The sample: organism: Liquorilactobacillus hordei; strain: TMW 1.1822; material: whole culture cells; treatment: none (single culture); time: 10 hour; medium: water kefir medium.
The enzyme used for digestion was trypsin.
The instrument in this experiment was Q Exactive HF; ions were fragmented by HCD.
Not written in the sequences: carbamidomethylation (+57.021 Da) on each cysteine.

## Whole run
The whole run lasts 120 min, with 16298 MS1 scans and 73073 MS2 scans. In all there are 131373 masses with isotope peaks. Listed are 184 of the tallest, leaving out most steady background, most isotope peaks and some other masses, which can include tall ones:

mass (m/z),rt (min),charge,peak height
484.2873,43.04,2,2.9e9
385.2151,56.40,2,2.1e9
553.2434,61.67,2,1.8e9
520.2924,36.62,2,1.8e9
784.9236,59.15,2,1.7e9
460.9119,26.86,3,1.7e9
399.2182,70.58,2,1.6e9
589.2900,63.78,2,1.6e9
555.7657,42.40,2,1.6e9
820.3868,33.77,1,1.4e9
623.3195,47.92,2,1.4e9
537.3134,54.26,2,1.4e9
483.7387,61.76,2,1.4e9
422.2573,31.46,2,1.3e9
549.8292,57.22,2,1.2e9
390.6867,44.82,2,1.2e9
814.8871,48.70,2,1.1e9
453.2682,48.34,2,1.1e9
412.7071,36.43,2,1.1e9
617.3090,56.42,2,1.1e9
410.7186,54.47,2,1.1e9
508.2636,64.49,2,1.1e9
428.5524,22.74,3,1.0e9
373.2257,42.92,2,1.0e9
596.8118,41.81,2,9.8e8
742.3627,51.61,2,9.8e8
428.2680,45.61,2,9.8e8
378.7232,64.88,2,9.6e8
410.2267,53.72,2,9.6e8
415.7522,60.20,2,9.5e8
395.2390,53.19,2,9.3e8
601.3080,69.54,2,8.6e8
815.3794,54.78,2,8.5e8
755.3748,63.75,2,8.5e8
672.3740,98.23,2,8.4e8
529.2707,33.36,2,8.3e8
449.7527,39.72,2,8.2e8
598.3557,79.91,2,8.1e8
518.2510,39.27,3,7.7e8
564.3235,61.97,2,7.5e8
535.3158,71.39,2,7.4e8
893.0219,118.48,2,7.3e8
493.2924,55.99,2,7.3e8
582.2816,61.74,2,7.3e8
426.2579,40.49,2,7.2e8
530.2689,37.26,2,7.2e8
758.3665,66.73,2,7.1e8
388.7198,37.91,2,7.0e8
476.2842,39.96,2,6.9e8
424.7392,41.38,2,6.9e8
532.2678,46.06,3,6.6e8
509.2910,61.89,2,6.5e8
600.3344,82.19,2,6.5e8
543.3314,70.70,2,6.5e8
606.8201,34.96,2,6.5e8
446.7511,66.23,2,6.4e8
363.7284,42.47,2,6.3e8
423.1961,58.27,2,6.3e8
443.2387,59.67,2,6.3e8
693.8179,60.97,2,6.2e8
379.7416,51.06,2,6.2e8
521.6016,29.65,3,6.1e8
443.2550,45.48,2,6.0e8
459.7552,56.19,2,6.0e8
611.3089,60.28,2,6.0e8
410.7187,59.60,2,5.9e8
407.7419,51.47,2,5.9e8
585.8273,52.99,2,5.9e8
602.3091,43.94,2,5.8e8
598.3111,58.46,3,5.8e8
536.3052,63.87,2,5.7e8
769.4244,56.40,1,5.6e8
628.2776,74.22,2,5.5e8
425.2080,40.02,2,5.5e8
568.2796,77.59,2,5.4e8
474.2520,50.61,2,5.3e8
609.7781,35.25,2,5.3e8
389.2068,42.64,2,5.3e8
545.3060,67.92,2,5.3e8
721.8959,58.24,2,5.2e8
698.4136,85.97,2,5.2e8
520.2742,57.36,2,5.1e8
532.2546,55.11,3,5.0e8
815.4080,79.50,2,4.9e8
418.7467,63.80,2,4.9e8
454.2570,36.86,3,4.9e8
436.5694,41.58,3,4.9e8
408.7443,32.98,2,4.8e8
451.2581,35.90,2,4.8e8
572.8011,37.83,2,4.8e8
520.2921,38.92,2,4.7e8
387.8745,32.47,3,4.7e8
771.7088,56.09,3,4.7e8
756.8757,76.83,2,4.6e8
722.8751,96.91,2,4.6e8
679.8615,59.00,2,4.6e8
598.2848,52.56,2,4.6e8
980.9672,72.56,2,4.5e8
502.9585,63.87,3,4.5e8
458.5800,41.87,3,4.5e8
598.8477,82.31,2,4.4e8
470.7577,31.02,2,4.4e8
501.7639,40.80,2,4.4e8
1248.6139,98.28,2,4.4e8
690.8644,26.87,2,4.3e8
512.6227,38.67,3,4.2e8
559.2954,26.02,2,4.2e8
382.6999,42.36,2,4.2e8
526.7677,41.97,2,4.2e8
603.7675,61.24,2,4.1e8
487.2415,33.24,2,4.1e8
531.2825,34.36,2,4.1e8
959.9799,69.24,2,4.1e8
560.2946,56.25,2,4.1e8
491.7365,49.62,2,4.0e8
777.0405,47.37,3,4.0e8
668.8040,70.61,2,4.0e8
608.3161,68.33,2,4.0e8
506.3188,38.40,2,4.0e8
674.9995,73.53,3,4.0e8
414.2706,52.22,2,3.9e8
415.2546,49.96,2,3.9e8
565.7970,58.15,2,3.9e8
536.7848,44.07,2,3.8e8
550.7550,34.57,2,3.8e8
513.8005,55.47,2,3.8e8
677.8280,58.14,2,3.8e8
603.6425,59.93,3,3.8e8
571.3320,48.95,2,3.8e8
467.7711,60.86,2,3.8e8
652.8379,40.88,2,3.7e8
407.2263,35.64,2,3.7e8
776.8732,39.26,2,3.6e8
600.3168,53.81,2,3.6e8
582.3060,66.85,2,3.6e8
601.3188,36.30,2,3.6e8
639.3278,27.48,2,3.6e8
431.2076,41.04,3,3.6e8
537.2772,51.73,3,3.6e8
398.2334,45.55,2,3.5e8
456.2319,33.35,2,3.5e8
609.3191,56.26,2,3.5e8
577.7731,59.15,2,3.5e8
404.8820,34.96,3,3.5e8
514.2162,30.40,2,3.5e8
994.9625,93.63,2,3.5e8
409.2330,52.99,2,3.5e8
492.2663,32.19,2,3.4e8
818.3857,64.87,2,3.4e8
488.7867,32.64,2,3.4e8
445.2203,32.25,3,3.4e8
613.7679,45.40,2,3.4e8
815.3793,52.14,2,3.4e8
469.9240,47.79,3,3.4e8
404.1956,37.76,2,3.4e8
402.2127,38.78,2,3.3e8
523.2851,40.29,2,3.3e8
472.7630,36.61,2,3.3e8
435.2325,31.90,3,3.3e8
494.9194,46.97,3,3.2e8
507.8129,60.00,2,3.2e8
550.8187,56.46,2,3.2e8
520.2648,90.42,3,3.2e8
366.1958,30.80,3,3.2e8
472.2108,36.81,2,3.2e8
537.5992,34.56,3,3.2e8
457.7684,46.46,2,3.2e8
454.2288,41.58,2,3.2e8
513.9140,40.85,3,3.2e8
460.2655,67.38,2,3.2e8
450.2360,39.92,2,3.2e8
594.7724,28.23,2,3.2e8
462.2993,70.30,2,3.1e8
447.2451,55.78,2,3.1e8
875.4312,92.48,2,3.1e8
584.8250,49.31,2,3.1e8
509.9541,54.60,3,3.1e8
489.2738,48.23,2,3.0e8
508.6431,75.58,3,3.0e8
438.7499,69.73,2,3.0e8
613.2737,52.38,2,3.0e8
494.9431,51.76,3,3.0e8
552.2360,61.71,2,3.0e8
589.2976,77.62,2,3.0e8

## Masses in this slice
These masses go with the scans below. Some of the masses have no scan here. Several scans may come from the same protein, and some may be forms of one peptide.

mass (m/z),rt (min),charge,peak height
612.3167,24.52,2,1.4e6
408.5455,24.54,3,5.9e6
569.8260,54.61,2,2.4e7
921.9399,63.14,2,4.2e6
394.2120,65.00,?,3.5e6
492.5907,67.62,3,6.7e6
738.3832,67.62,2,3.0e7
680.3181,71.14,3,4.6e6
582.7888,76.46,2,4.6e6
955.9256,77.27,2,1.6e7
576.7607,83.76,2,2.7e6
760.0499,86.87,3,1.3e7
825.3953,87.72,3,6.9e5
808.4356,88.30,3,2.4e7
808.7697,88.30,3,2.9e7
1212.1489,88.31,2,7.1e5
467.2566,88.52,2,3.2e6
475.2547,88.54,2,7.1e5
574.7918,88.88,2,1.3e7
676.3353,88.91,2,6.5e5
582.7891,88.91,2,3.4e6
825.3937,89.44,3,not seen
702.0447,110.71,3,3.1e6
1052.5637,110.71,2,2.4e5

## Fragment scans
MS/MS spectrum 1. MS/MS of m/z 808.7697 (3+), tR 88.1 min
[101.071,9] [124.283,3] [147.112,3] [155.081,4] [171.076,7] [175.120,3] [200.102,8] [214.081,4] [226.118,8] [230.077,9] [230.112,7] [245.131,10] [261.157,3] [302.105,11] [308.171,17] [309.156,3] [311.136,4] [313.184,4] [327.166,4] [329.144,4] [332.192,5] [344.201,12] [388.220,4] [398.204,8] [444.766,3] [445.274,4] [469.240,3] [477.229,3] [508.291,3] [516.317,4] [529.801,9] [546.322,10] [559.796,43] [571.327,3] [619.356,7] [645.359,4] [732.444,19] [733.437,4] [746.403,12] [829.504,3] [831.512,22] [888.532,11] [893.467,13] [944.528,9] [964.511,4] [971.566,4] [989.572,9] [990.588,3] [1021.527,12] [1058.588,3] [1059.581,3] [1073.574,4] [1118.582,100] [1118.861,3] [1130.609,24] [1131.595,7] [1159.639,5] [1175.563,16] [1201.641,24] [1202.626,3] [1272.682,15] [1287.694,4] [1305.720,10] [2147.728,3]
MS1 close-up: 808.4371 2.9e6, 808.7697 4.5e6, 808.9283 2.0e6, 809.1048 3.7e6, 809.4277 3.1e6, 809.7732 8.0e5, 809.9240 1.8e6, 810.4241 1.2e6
What each peak is: 175.120 = y1, 516.317 = y4, 645.359 = y5, 746.403 = y6, 893.467 = y7, 964.511 = y8, 1021.527 = y9, 1118.582 = y10, 559.796 = y10++, 308.171 = b3, 619.356 = b6, 732.444 = b7, 831.512 = b8, 888.532 = b9, 444.766 = b9++, 989.572 = b10, 1305.720 = b13, 971.566 = b10-H2O, 529.801 = b11-H2O++, 1159.639 = b12-H2O, 1287.694 = b13-H2O, 155.081 = PG internal, 226.118 = QP internal, 230.112 = TQ internal, 309.156 = TQP-H2O internal, 327.166 = TQP internal, 101.071 = immonium Q
Best hit: AVHPTILVGTSTQPGAFTEEVIR picked at isotope +1 - very strong, 99%
Source protein: Malolactic enzyme (BSQ49_01295, A0A3S6QM08, Liquorilactobacillus hordei)

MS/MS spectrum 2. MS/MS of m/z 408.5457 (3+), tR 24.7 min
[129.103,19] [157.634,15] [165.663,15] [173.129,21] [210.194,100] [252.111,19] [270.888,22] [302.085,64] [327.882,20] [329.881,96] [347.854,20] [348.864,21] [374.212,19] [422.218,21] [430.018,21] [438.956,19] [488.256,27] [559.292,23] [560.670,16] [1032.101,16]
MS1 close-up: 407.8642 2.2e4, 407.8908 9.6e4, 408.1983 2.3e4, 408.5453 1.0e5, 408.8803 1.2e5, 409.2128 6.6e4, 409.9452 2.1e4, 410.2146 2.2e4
What each peak is: 374.212 = y3, 488.256 = y4, 559.292 = y5, 252.111 = b2, 422.218 = b4
Best hit: NHIGVGSANQAR - strong, 90%
Source protein: Flagellar basal body rod protein FlgB (BSQ49_11030, A0A3S6QRG5, Liquorilactobacillus hordei)

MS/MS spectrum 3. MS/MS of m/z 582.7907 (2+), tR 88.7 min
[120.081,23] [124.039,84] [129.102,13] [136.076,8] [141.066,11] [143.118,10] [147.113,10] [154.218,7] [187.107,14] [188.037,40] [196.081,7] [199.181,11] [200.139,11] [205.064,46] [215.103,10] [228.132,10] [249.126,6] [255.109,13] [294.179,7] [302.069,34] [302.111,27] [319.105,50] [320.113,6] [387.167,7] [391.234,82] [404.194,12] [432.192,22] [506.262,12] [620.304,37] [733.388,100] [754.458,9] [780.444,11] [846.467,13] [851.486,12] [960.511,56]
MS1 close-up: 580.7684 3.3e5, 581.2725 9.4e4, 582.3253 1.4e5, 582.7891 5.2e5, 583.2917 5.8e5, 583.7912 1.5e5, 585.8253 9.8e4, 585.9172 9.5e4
What each peak is: 147.113 = y1, 294.179 = y2, 391.234 = y3, 506.262 = y4, 620.304 = y5, 733.388 = y6, 846.467 = y7, 960.511 = y8, 205.064 = b2, 319.105 = b3, 432.192 = b4, 129.102 = y1-H2O, 141.066 = b2-CH4SO, 255.109 = b3-CH4SO, 404.194 = a4, 200.139 = NI-CO internal, 228.132 = NI internal, 120.081 = immonium F
Best hit: GM(ox)NILNDPFK - very strong, 99%
Source protein: Malolactic enzyme (BSQ49_01295, A0A3S6QM08, Liquorilactobacillus hordei)

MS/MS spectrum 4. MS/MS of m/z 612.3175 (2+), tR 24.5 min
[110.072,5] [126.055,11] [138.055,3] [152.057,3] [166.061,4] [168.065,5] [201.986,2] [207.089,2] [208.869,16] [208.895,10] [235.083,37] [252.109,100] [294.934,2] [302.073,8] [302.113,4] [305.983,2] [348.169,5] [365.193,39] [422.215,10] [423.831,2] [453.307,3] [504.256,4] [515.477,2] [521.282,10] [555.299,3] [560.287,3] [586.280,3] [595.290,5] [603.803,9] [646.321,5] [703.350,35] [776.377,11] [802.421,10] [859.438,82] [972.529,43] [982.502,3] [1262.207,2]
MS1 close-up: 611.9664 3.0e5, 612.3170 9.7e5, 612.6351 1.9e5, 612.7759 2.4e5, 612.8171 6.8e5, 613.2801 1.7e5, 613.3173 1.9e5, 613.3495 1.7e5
What each peak is: 646.321 = y6, 703.350 = y7, 802.421 = y8, 859.438 = y9, 972.529 = y10, 555.299 = y11++, 252.109 = b2, 365.193 = b3, 422.215 = b4, 521.282 = b5, 235.083 = b2-NH3, 348.169 = b3-NH3, 504.256 = b5-NH3, 560.287 = b6-H2O, 603.803 = precursor-NH3++, 110.072 = immonium H
Best hit: NHIGVGSANQAR - very strong, 99%
Source protein: Flagellar basal body rod protein FlgB (BSQ49_11030, A0A3S6QRG5, Liquorilactobacillus hordei)

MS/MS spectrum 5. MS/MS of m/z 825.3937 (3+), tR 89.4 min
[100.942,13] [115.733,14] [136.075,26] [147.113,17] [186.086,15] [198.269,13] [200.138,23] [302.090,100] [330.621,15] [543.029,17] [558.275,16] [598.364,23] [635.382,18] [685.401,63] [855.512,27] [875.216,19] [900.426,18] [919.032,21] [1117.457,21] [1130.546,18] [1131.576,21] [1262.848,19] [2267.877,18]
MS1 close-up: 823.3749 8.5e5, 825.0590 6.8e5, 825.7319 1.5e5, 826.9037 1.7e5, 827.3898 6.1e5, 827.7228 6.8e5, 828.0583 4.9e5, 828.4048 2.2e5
What each peak is: 598.364 = y5, 685.401 = y6, 855.512 = y8, 1130.546 = y10, 1117.457 = b10
Best hit: M(ox)SHAELSDTELLDCGISPNLVR picked at isotope +1 - weak, 60%
Source protein: cysteine-S-conjugate beta-lyase (BSQ49_03915, A0A3S6QNI5, Liquorilactobacillus hordei), if the peptide is right

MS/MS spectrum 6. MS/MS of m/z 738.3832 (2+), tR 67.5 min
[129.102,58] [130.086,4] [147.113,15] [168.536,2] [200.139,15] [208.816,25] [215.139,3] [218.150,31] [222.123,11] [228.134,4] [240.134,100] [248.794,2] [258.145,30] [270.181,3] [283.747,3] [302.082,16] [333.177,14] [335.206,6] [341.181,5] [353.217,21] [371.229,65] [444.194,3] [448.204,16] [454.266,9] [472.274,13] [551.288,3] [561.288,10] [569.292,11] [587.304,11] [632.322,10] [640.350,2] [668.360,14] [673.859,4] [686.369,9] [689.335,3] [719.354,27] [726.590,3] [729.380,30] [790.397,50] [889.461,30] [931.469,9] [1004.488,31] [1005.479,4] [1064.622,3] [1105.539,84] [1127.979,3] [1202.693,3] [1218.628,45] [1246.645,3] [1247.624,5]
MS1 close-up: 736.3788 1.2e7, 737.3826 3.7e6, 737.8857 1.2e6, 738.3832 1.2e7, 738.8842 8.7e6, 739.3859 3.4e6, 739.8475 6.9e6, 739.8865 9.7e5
What each peak is: 147.113 = y1, 218.150 = y2, 333.177 = y3, 448.204 = y4, 561.288 = y5, 632.322 = y6, 719.354 = y7, 790.397 = y8, 889.461 = y9, 1004.488 = y10, 1105.539 = y11, 1218.628 = y12, 673.859 = y13++, 258.145 = b2, 371.229 = b3, 472.274 = b4, 587.304 = b5, 686.369 = b6, 129.102 = y1-H2O, 130.086 = y1-NH3, 200.139 = y2-H2O, 240.134 = b2-H2O, 353.217 = b3-H2O, 454.266 = b4-H2O, 569.292 = b5-H2O, 668.360 = b6-H2O, 729.380 = precursor-H2O++, 215.139 = IT internal
Best hit: EKITDVASAIDDAK - very strong, 99%
Source protein: Malolactic enzyme (BSQ49_01295, A0A3S6QM08, Liquorilactobacillus hordei)

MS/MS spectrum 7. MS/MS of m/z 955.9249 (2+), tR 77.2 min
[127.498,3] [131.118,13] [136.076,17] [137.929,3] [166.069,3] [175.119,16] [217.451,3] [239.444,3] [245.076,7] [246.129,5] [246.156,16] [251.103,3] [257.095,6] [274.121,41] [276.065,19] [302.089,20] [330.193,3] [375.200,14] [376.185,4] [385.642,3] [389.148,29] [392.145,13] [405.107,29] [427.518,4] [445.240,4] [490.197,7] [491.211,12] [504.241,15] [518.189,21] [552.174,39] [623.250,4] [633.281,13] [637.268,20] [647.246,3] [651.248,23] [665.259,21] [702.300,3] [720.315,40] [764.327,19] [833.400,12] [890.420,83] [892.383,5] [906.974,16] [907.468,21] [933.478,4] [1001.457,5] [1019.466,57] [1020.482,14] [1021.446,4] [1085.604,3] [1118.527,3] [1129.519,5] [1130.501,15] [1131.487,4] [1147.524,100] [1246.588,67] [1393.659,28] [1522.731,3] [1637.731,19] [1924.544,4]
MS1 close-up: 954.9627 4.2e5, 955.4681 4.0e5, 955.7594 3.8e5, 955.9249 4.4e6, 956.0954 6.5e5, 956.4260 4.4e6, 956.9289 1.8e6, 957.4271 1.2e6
What each peak is: 175.119 = y1, 246.156 = y2, 375.200 = y3, 504.241 = y4, 633.281 = y5, 720.315 = y6, 833.400 = y7, 890.420 = y8, 1019.466 = y9, 1147.524 = y10, 1246.588 = y11, 1393.659 = y12, 1637.731 = y14, 274.121 = b2, 389.148 = b3, 518.189 = b4, 665.259 = b5, 764.327 = b6, 892.383 = b7, 702.300 = y6-H2O, 1001.457 = y9-H2O, 1129.519 = y10-H2O, 1130.501 = y10-NH3, 647.246 = b5-H2O, 246.129 = a2, 490.197 = a4, 637.268 = a5, 245.076 = DE internal, 276.065 = CD internal, 376.185 = EFV internal, 392.145 = DEF internal, 405.107 = CDE internal, 491.211 = DEFV internal, 552.174 = CDEF internal
Best hit: ICDEFVQEGLSEEEAR - very strong, 99%
Source protein: Malolactic enzyme (BSQ49_01295, A0A3S6QM08, Liquorilactobacillus hordei)

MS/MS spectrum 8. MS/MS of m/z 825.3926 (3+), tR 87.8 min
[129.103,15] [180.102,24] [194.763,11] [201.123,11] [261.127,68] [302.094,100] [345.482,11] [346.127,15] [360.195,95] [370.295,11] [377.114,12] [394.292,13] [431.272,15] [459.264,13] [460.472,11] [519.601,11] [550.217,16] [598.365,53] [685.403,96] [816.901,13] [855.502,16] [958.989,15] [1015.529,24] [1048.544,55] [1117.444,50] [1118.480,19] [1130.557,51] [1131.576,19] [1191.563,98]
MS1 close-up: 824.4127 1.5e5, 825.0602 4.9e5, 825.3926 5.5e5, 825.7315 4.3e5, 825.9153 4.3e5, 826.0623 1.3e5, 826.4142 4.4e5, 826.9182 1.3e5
What each peak is: 598.365 = y5, 685.403 = y6, 855.502 = y8, 1015.529 = y9, 1130.557 = y10, 1117.444 = b10, 550.217 = b10-H2O++
Best hit: M(ox)SHAELSDTELLDCGISPNLVR picked at isotope +1 - strong, 90%
Source protein: cysteine-S-conjugate beta-lyase (BSQ49_03915, A0A3S6QNI5, Liquorilactobacillus hordei)

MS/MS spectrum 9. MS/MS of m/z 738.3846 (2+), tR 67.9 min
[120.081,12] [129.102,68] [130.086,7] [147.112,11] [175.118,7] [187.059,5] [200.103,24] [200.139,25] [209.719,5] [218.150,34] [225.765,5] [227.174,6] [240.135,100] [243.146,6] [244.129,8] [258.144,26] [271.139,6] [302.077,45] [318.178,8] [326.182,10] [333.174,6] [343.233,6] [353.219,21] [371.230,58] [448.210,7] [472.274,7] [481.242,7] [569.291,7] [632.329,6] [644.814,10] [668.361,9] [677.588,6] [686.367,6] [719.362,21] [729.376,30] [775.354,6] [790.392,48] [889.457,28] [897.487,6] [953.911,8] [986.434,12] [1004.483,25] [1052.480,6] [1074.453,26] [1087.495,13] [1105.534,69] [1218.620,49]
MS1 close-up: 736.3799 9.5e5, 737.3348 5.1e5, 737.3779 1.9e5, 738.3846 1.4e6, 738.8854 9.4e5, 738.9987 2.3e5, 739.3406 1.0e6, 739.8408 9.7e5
The same precursor as scan 6 and at about the same time. Recurring here: that scan's y4, y6, y7, y8, y9, y10, y11 and y12.
What each peak is: 147.112 = y1, 218.150 = y2, 333.174 = y3, 448.210 = y4, 632.329 = y6, 719.362 = y7, 790.392 = y8, 889.457 = y9, 1004.483 = y10, 1105.534 = y11, 1218.620 = y12, 258.144 = b2, 371.230 = b3, 472.274 = b4, 686.367 = b6, 129.102 = y1-H2O, 130.086 = y1-NH3, 200.139 = y2-H2O, 240.135 = b2-H2O, 353.219 = b3-H2O, 569.291 = b5-H2O, 668.361 = b6-H2O, 343.233 = a3, 729.376 = precursor-H2O++
Best hit: EKITDVASAIDDAK - very strong, 99%
Source protein: Malolactic enzyme (BSQ49_01295, A0A3S6QM08, Liquorilactobacillus hordei)

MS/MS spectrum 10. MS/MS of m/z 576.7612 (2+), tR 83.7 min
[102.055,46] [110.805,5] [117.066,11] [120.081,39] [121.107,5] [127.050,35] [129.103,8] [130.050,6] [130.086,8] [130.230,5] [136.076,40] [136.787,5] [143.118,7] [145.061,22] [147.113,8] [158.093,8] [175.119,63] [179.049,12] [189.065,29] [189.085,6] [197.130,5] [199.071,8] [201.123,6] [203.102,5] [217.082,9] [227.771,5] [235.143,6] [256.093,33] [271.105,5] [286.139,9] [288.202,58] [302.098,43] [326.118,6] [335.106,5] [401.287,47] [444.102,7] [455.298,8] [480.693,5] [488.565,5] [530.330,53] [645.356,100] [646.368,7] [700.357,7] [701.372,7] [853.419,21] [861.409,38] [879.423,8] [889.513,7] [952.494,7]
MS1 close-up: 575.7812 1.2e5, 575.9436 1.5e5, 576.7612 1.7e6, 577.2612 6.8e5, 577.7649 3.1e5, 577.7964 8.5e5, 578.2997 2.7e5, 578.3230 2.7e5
What each peak is: -
Best hit: unassigned

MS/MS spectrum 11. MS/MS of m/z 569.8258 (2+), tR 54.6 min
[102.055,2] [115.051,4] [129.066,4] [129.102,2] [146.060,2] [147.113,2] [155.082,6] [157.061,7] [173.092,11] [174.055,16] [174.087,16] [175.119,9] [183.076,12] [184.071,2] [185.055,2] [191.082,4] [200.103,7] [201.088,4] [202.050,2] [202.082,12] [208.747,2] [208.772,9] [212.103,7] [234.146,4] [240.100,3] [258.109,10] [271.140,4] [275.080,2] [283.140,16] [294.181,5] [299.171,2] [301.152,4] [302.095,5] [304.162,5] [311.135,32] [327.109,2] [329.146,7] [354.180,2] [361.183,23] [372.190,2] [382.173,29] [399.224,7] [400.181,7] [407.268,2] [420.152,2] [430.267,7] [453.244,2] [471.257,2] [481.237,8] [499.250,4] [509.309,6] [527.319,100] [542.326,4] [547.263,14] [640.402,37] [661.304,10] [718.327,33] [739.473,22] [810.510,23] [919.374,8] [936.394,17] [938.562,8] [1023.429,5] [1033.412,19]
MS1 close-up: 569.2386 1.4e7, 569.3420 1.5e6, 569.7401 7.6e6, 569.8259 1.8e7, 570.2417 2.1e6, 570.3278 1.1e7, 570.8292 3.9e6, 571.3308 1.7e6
What each peak is: 147.113 = y1, 234.146 = y2, 430.267 = y4, 527.319 = y5, 640.402 = y6, 739.473 = y7, 810.510 = y8, 938.562 = y10, 201.088 = b2, 258.109 = b3, 329.146 = b4, 400.181 = b5, 499.250 = b6, 129.102 = y1-H2O, 509.309 = y5-H2O, 183.076 = b2-H2O, 240.100 = b3-H2O, 311.135 = b4-H2O, 382.173 = b5-H2O, 481.237 = b6-H2O, 102.055 = a1, 173.092 = a2, 301.152 = a4, 372.190 = a5, 471.257 = a6, 129.066 = AG internal, 200.103 = AGA internal, 271.140 = AGAA internal, 294.181 = PPV internal, 299.171 = GAAV internal, 407.268 = VLPP internal
Best hit: EAGAAVLPPVSK - very strong, 99%
Source protein: Malolactic enzyme (BSQ49_01295, A0A3S6QM08, Liquorilactobacillus hordei)

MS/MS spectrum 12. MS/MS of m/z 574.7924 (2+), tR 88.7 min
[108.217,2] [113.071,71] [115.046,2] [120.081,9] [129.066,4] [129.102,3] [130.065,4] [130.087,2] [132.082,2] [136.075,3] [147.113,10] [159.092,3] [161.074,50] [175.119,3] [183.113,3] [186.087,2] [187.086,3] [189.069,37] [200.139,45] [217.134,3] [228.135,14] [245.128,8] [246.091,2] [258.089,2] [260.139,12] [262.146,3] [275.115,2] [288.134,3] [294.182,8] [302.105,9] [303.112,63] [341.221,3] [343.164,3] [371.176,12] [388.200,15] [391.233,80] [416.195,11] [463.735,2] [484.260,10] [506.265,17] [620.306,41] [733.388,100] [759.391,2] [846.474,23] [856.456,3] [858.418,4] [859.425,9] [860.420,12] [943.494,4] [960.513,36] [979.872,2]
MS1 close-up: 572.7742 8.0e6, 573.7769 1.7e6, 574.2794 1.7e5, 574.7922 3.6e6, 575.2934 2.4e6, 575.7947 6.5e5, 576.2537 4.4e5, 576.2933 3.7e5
Against scan 3, this peptide measures about 16.00 Da lighter. Recurring here: that scan's y1, y2, y3, y4, y5, y6, y7 and y8. Shifted by that mass: that scan's b2 to 189.069, b3 to 303.112, b4 to 416.195.
What each peak is: 147.113 = y1, 294.182 = y2, 391.233 = y3, 506.265 = y4, 620.306 = y5, 733.388 = y6, 846.474 = y7, 960.513 = y8, 189.069 = b2, 303.112 = b3, 416.195 = b4, 129.102 = y1-H2O, 130.087 = y1-NH3, 943.494 = y8-NH3, 161.074 = a2, 275.115 = a3, 388.200 = a4, 200.139 = NI-CO internal, 217.134 = PF-CO internal, 228.135 = NI internal, 245.128 = PF internal, 246.091 = MN internal, 341.221 = NIL internal, 343.164 = LND internal, 120.081 = immonium F
Best hit: GMNILNDPFK - very strong, 99%
Source protein: Malolactic enzyme (BSQ49_01295, A0A3S6QM08, Liquorilactobacillus hordei)

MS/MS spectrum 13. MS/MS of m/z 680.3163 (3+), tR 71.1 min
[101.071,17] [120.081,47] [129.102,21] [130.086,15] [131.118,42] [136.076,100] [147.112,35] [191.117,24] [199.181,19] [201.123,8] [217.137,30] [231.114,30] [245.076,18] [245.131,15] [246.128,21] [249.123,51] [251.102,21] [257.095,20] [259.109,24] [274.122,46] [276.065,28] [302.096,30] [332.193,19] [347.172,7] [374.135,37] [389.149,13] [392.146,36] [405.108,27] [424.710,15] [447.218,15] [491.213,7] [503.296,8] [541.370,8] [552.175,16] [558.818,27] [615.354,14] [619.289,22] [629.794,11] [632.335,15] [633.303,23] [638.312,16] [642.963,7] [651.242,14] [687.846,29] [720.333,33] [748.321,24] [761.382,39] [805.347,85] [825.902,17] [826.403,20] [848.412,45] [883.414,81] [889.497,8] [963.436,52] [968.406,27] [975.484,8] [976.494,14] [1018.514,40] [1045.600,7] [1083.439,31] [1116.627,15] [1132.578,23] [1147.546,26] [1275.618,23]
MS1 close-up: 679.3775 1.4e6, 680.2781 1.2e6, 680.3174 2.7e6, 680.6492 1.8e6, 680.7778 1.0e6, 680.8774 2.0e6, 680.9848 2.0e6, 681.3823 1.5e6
Compared with scan 7, the neutral mass is about 128.09 Da heavier. The peaks in common include that scan's b2 and b3. Moved by the same mass: scan 7's y3 to 503.296 (y4 here), y4 to 632.335 (y5 here), y5 to 761.382 (y6 here), y6 to 848.412 (y7 here), y8 to 1018.514 (y9 here).
What each peak is: 147.112 = y1, 503.296 = y4, 632.335 = y5, 761.382 = y6, 848.412 = y7, 424.710 = y7++, 1018.514 = y9, 1147.546 = y10, 1275.618 = y11, 638.312 = y11++, 687.846 = y12++, 825.902 = y14++, 883.414 = y15++, 963.436 = y16++, 274.122 = b2, 389.149 = b3, 129.102 = y1-H2O, 130.086 = y1-NH3, 629.794 = y11-NH3++, 246.128 = a2, 405.108 = CDE internal, 491.213 = DEFV internal, 552.175 = CDEF internal, 101.071 = immonium Q, 120.081 = immonium F, 826.403 = y14++ M+1
Best hit: ICDEFVQEGLSEEEARK - very strong, 99%
Source protein: Malolactic enzyme (BSQ49_01295, A0A3S6QM08, Liquorilactobacillus hordei)
Looks chimeric with: EFDYGDWDGQK/2 at m/z 680.28, with 332.193 = y3, 392.146 = b3, 447.218 = y4, 633.303 = y5, 748.321 = y6, 805.347 = y7, 968.406 = y8, 1083.439 = y9

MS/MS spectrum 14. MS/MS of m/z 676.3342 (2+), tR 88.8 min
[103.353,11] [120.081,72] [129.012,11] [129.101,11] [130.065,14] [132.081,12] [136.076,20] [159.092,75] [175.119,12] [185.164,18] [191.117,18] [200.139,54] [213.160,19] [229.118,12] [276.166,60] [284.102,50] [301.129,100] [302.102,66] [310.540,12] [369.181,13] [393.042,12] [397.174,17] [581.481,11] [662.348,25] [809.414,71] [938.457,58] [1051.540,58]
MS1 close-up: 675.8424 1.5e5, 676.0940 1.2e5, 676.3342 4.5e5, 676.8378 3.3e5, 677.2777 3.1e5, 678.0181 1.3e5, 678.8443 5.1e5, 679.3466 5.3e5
What each peak is: 175.119 = y1, 276.166 = y2, 662.348 = y6, 809.414 = y7, 938.457 = y8, 1051.540 = y9, 301.129 = b2, 284.102 = b2-NH3, 120.081 = immonium F, 159.092 = immonium W
Best hit: WNIEFTAVDTR - very strong, 99%
Source protein: cysteine-S-conjugate beta-lyase (BSQ49_03915, A0A3S6QNI5, Liquorilactobacillus hordei)

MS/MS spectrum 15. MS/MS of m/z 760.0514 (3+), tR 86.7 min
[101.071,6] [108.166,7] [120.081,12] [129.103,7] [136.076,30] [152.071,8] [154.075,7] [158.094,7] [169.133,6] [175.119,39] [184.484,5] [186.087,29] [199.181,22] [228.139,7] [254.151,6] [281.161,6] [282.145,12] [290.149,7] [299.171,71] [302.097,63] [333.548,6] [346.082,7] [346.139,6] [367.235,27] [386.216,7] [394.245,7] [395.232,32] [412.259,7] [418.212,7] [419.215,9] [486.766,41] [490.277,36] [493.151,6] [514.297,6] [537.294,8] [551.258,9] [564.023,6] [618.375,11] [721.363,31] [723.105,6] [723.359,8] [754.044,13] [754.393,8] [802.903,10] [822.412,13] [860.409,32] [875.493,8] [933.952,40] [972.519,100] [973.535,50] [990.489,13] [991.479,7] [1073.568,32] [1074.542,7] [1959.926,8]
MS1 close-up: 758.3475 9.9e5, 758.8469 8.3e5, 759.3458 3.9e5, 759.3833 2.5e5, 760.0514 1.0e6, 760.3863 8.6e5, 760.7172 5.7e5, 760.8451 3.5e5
What each peak is: 175.119 = y1, 490.277 = y4, 618.375 = y5, 972.519 = y8, 486.766 = y8++, 1073.568 = y9, 537.294 = y9++, 802.903 = y14++, 860.409 = y15++, 933.952 = y16++, 990.489 = y17++, 186.087 = b2, 299.171 = b3, 412.259 = b4, 281.161 = b3-H2O, 282.145 = b3-NH3, 394.245 = b4-H2O, 395.232 = b4-NH3, 101.071 = a1, 158.094 = a2, 754.044 = precursor-H2O+++, 120.081 = immonium F
Best hit: QGLLFDDDSTLTPEQKPFAR - very strong, 99%
Source protein: Malolactic enzyme (BSQ49_01295, A0A3S6QM08, Liquorilactobacillus hordei)

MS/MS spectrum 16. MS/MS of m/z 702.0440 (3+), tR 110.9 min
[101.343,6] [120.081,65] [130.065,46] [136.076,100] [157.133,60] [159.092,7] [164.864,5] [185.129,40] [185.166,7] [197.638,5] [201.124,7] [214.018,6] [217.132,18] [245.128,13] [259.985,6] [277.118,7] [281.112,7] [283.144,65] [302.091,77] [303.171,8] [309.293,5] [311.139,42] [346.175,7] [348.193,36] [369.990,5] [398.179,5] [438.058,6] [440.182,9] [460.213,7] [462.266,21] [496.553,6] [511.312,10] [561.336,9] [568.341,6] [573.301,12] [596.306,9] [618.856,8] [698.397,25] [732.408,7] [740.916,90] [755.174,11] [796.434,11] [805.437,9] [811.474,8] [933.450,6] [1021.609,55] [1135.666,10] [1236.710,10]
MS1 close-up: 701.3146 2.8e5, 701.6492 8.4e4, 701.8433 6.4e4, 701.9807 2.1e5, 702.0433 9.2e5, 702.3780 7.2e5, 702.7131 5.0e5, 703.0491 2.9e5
What each peak is: 462.266 = y4, 561.336 = y5, 698.397 = y6, 811.474 = y7, 1021.609 = y9, 511.312 = y9++, 1135.666 = y10, 568.341 = y10++, 1236.710 = y11, 618.856 = y11++, 740.916 = y13++, 805.437 = y14++, 185.129 = b2, 348.193 = b3, 732.408 = y13-NH3++, 796.434 = y14-H2O++, 157.133 = a2, 201.124 = VT internal, 217.132 = PF-CO internal, 245.128 = PF internal, 277.118 = FE internal, 283.144 = YF-CO internal, 311.139 = YF internal, 346.175 = PFT internal, 440.182 = YFE internal, 120.081 = immonium F, 136.076 = immonium Y
Best hit: AIYFEPFTNPLLHVTSVR - very strong, 99%
Source protein: cysteine-S-conjugate beta-lyase (BSQ49_03915, A0A3S6QNI5, Liquorilactobacillus hordei)

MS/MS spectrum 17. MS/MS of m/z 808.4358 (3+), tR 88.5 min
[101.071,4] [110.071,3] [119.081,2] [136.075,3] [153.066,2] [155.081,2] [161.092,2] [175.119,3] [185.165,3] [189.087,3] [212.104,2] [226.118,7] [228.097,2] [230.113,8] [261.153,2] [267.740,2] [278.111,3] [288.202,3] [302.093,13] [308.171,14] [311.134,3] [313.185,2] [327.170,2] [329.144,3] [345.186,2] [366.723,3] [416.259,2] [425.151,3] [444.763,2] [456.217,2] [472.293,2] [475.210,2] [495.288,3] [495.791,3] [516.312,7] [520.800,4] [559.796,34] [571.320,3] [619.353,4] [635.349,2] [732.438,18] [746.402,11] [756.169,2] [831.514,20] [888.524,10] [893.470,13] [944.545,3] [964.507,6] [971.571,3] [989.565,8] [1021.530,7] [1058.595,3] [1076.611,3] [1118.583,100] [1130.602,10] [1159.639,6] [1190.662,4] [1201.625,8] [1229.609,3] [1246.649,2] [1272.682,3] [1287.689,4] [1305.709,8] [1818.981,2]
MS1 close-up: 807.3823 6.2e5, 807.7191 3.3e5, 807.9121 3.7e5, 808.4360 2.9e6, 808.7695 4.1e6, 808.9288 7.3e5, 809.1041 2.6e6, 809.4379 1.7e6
What each peak is: 175.119 = y1, 288.202 = y2, 516.312 = y4, 746.402 = y6, 893.470 = y7, 964.507 = y8, 1021.530 = y9, 1118.583 = y10, 559.796 = y10++, 1246.649 = y11, 308.171 = b3, 619.353 = b6, 732.438 = b7, 366.723 = b7++, 831.514 = b8, 416.259 = b8++, 888.524 = b9, 444.763 = b9++, 989.565 = b10, 495.288 = b10++, 1076.611 = b11, 1305.709 = b13, 1229.609 = y11-NH3, 971.571 = b10-H2O, 1058.595 = b11-H2O, 1159.639 = b12-H2O, 1287.689 = b13-H2O, 155.081 = PG internal, 161.092 = TS-CO internal, 189.087 = TS internal, 212.104 = TQ-H2O internal, 226.118 = QP internal, 230.113 = TQ internal, 101.071 = immonium Q, 110.071 = immonium H, 495.791 = b10++ M+1
Best hit: AVHPTILVGTSTQPGAFTEEVIR - very strong, 99%
Source protein: Malolactic enzyme (BSQ49_01295, A0A3S6QM08, Liquorilactobacillus hordei)

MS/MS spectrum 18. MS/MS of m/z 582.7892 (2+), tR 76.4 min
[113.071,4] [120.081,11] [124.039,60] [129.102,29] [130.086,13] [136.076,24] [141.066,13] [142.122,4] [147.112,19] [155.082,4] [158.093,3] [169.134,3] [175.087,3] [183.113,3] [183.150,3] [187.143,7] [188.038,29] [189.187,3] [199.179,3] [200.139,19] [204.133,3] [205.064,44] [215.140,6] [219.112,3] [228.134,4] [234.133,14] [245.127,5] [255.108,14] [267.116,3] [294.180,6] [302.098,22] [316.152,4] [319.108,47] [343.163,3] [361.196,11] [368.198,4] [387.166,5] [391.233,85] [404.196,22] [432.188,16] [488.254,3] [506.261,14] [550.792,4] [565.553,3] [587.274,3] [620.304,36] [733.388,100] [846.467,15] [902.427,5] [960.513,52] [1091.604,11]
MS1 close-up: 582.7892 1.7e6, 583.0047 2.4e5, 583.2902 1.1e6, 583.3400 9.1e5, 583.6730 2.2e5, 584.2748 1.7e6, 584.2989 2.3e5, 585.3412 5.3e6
The same precursor as scan 3, but 12 min earlier. The peaks in common include scan 3's y1, y2, y3, y4, y5, y6, y7 and y8.
What each peak is: 147.112 = y1, 294.180 = y2, 391.233 = y3, 506.261 = y4, 620.304 = y5, 733.388 = y6, 846.467 = y7, 960.513 = y8, 205.064 = b2, 319.108 = b3, 432.188 = b4, 129.102 = y1-H2O, 130.086 = y1-NH3, 488.254 = y4-H2O, 141.066 = b2-CH4SO, 255.108 = b3-CH4SO, 404.196 = a4, 550.792 = precursor-CH4SO++, 200.139 = NI-CO internal, 228.134 = NI internal, 245.127 = PF internal, 343.163 = LND internal, 120.081 = immonium F
Best hit: GM(ox)NILNDPFK - very strong, 99%
Source protein: Malolactic enzyme (BSQ49_01295, A0A3S6QM08, Liquorilactobacillus hordei)

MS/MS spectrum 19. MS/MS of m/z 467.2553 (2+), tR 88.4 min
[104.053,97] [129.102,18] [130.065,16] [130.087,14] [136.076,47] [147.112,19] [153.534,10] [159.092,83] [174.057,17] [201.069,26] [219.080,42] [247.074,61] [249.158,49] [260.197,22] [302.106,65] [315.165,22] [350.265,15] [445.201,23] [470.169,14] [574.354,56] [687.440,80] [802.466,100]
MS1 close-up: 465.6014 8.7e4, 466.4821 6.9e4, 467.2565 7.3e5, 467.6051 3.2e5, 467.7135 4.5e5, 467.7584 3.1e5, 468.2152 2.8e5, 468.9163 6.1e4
What each peak is: 147.112 = y1, 260.197 = y2, 574.354 = y5, 687.440 = y6, 802.466 = y7, 247.074 = b2, 129.102 = y1-H2O, 130.087 = y1-NH3, 219.080 = a2, 315.165 = ISN internal, 104.053 = immonium M
Best hit: MDISNLLK - very strong, 99%
Source protein: Flagellar basal body rod protein FlgB (BSQ49_11030, A0A3S6QRG5, Liquorilactobacillus hordei)

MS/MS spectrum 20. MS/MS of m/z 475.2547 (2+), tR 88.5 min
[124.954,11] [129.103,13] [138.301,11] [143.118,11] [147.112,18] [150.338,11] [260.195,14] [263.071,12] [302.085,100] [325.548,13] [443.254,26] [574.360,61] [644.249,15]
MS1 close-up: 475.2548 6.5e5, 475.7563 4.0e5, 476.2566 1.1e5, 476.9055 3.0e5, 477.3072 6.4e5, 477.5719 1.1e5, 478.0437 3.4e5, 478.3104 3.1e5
Relative to scan 19, the neutral mass is about 16.00 Da heavier. Recurring here: scan 19's y1, y2 and y5. Moved by the same mass: scan 19's b2 to 263.071.
What each peak is: 147.112 = y1, 260.195 = y2, 574.360 = y5, 263.071 = b2, 129.103 = y1-H2O, 443.254 = precursor-CH4SO++
Best hit: M(ox)DISNLLK - very strong, 99%
Source protein: Flagellar basal body rod protein FlgB (BSQ49_11030, A0A3S6QRG5, Liquorilactobacillus hordei)

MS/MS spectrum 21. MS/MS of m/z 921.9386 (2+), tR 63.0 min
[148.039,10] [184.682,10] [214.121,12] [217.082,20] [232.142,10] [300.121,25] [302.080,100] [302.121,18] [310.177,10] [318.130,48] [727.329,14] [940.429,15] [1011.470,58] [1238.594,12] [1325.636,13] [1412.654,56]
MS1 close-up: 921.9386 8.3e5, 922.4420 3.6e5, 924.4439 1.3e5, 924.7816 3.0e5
What each peak is: 310.177 = y2, 727.329 = y6, 940.429 = y8, 1011.470 = y9, 1238.594 = y11, 1325.636 = y12, 1412.654 = y13, 217.082 = b2, 318.130 = b3, 300.121 = b3-H2O
Best hit: SETISSNIANVNTSDYK - very strong, 99%
Source protein: Flagellar basal body rod protein FlgB (BSQ49_11030, A0A3S6QRG5, Liquorilactobacillus hordei)

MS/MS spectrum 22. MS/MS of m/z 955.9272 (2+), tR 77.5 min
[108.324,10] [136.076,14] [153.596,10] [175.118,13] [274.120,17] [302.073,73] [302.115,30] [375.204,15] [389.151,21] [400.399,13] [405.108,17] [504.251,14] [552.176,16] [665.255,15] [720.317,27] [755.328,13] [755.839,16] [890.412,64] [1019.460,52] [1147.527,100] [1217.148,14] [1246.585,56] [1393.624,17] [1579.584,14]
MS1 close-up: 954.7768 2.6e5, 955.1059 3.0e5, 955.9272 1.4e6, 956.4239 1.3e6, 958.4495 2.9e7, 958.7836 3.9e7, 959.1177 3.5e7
The same precursor as scan 7 and at about the same time. Shared peaks include that scan's b5, y1, y3, y6, y8, y9, y10 and y11.
What each peak is: 175.118 = y1, 375.204 = y3, 720.317 = y6, 890.412 = y8, 1019.460 = y9, 1147.527 = y10, 1246.585 = y11, 274.120 = b2, 389.151 = b3, 665.255 = b5, 405.108 = CDE internal, 552.176 = CDEF internal
Best hit: ICDEFVQEGLSEEEAR - very strong, 99%
Source protein: Malolactic enzyme (BSQ49_01295, A0A3S6QM08, Liquorilactobacillus hordei)

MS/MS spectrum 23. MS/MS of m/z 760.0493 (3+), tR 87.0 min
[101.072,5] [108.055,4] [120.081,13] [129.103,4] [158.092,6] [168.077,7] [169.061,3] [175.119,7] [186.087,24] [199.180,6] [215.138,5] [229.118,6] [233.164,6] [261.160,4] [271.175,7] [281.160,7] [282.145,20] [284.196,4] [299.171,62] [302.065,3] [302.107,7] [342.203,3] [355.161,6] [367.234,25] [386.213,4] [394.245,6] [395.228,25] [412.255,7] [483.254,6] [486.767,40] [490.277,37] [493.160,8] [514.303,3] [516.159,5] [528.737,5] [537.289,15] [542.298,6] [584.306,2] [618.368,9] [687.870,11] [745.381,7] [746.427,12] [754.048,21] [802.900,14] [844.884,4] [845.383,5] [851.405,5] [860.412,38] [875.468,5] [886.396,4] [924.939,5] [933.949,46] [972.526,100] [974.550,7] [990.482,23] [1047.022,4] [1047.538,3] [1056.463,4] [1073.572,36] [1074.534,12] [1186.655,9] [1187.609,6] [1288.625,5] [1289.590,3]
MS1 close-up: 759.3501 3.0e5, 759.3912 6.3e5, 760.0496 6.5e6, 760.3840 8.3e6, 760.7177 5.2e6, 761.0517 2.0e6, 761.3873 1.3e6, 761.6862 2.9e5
The same precursor as scan 15 and at about the same time. The peaks in common include scan 15's y8, y8++, y9, y9++, y14++, y15++, y16++ and y17++.
What each peak is: 175.119 = y1, 490.277 = y4, 618.368 = y5, 746.427 = y6, 875.468 = y7, 972.526 = y8, 486.767 = y8++, 1073.572 = y9, 537.289 = y9++, 1186.655 = y10, 687.870 = y12++, 745.381 = y13++, 802.900 = y14++, 860.412 = y15++, 933.949 = y16++, 990.482 = y17++, 1047.022 = y18++, 186.087 = b2, 299.171 = b3, 412.255 = b4, 851.405 = y15-H2O++, 924.939 = y16-H2O++, 168.077 = b2-H2O, 169.061 = b2-NH3, 281.160 = b3-H2O, 282.145 = b3-NH3, 394.245 = b4-H2O, 395.228 = b4-NH3, 542.298 = b5-NH3, 886.396 = b8-H2O, 1289.590 = b12-NH3, 101.072 = a1, 158.092 = a2, 271.175 = a3, 754.048 = precursor-H2O+++, 215.138 = TL internal, 233.164 = LF-CO internal, 261.160 = LF internal, 284.196 = GLL internal, 355.161 = PEQ internal, 483.254 = PEQK internal, 120.081 = immonium F
Best hit: QGLLFDDDSTLTPEQKPFAR - very strong, 99%
Source protein: Malolactic enzyme (BSQ49_01295, A0A3S6QM08, Liquorilactobacillus hordei)

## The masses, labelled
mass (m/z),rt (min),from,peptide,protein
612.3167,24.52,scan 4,NHIGVGSANQAR,Flagellar basal body rod protein FlgB (A0A3S6QRG5)
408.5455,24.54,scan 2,NHIGVGSANQAR,Flagellar basal body rod protein FlgB (A0A3S6QRG5)
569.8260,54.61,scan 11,EAGAAVLPPVSK,Malolactic enzyme (A0A3S6QM08)
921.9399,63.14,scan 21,SETISSNIANVNTSDYK,Flagellar basal body rod protein FlgB (A0A3S6QRG5)
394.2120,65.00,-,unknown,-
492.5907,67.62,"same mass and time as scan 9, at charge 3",EKITDVASAIDDAK,Malolactic enzyme (A0A3S6QM08)
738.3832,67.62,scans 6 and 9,EKITDVASAIDDAK,Malolactic enzyme (A0A3S6QM08)
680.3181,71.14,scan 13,ICDEFVQEGLSEEEARK,Malolactic enzyme (A0A3S6QM08)
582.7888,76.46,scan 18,GM(ox)NILNDPFK,Malolactic enzyme (A0A3S6QM08)
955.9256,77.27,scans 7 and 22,ICDEFVQEGLSEEEAR,Malolactic enzyme (A0A3S6QM08)
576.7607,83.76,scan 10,unknown,-
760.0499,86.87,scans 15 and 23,QGLLFDDDSTLTPEQKPFAR,Malolactic enzyme (A0A3S6QM08)
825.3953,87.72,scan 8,M(ox)SHAELSDTELLDCGISPNLVR picked at isotope +1,cysteine-S-conjugate beta-lyase (A0A3S6QNI5)
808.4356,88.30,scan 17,AVHPTILVGTSTQPGAFTEEVIR,Malolactic enzyme (A0A3S6QM08)
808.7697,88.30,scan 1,AVHPTILVGTSTQPGAFTEEVIR picked at isotope +1,Malolactic enzyme (A0A3S6QM08)
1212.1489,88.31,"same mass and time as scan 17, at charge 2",AVHPTILVGTSTQPGAFTEEVIR,Malolactic enzyme (A0A3S6QM08)
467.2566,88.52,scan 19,MDISNLLK,Flagellar basal body rod protein FlgB (A0A3S6QRG5)
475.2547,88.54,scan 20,M(ox)DISNLLK,Flagellar basal body rod protein FlgB (A0A3S6QRG5)
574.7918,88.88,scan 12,GMNILNDPFK,Malolactic enzyme (A0A3S6QM08)
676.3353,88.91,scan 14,WNIEFTAVDTR,cysteine-S-conjugate beta-lyase (A0A3S6QNI5)
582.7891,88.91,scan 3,GM(ox)NILNDPFK,Malolactic enzyme (A0A3S6QM08)
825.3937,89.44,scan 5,M(ox)SHAELSDTELLDCGISPNLVR picked at isotope +1 (uncertain),"cysteine-S-conjugate beta-lyase (A0A3S6QNI5), if the peptide is right"
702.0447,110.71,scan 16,AIYFEPFTNPLLHVTSVR,cysteine-S-conjugate beta-lyase (A0A3S6QNI5)
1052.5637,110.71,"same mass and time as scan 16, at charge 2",AIYFEPFTNPLLHVTSVR,cysteine-S-conjugate beta-lyase (A0A3S6QNI5)

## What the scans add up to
- Scans 1, 3, 6, 7, 9, 11, 12, 13, 15, 17, 18, 22 and 23: 7 peptides of Malolactic enzyme (BSQ49_01295, A0A3S6QM08, Liquorilactobacillus hordei). These scans cover residues 2-11, 301-317, 325-344, 364-386, 486-497 and 521-534 of its 539 residues.
- Scans 2, 4, 19, 20 and 21: 3 peptides of Flagellar basal body rod protein FlgB (BSQ49_11030, A0A3S6QRG5, Liquorilactobacillus hordei). These scans cover residues 1-8, 18-34 and 56-67 of its 119 residues.
- Scans 8, 14 and 16: 3 peptides of cysteine-S-conjugate beta-lyase (BSQ49_03915, A0A3S6QNI5, Liquorilactobacillus hordei). These scans cover residues 113-123, 138-155 and 336-357 of its 382 residues. Scan 5 may belong here too.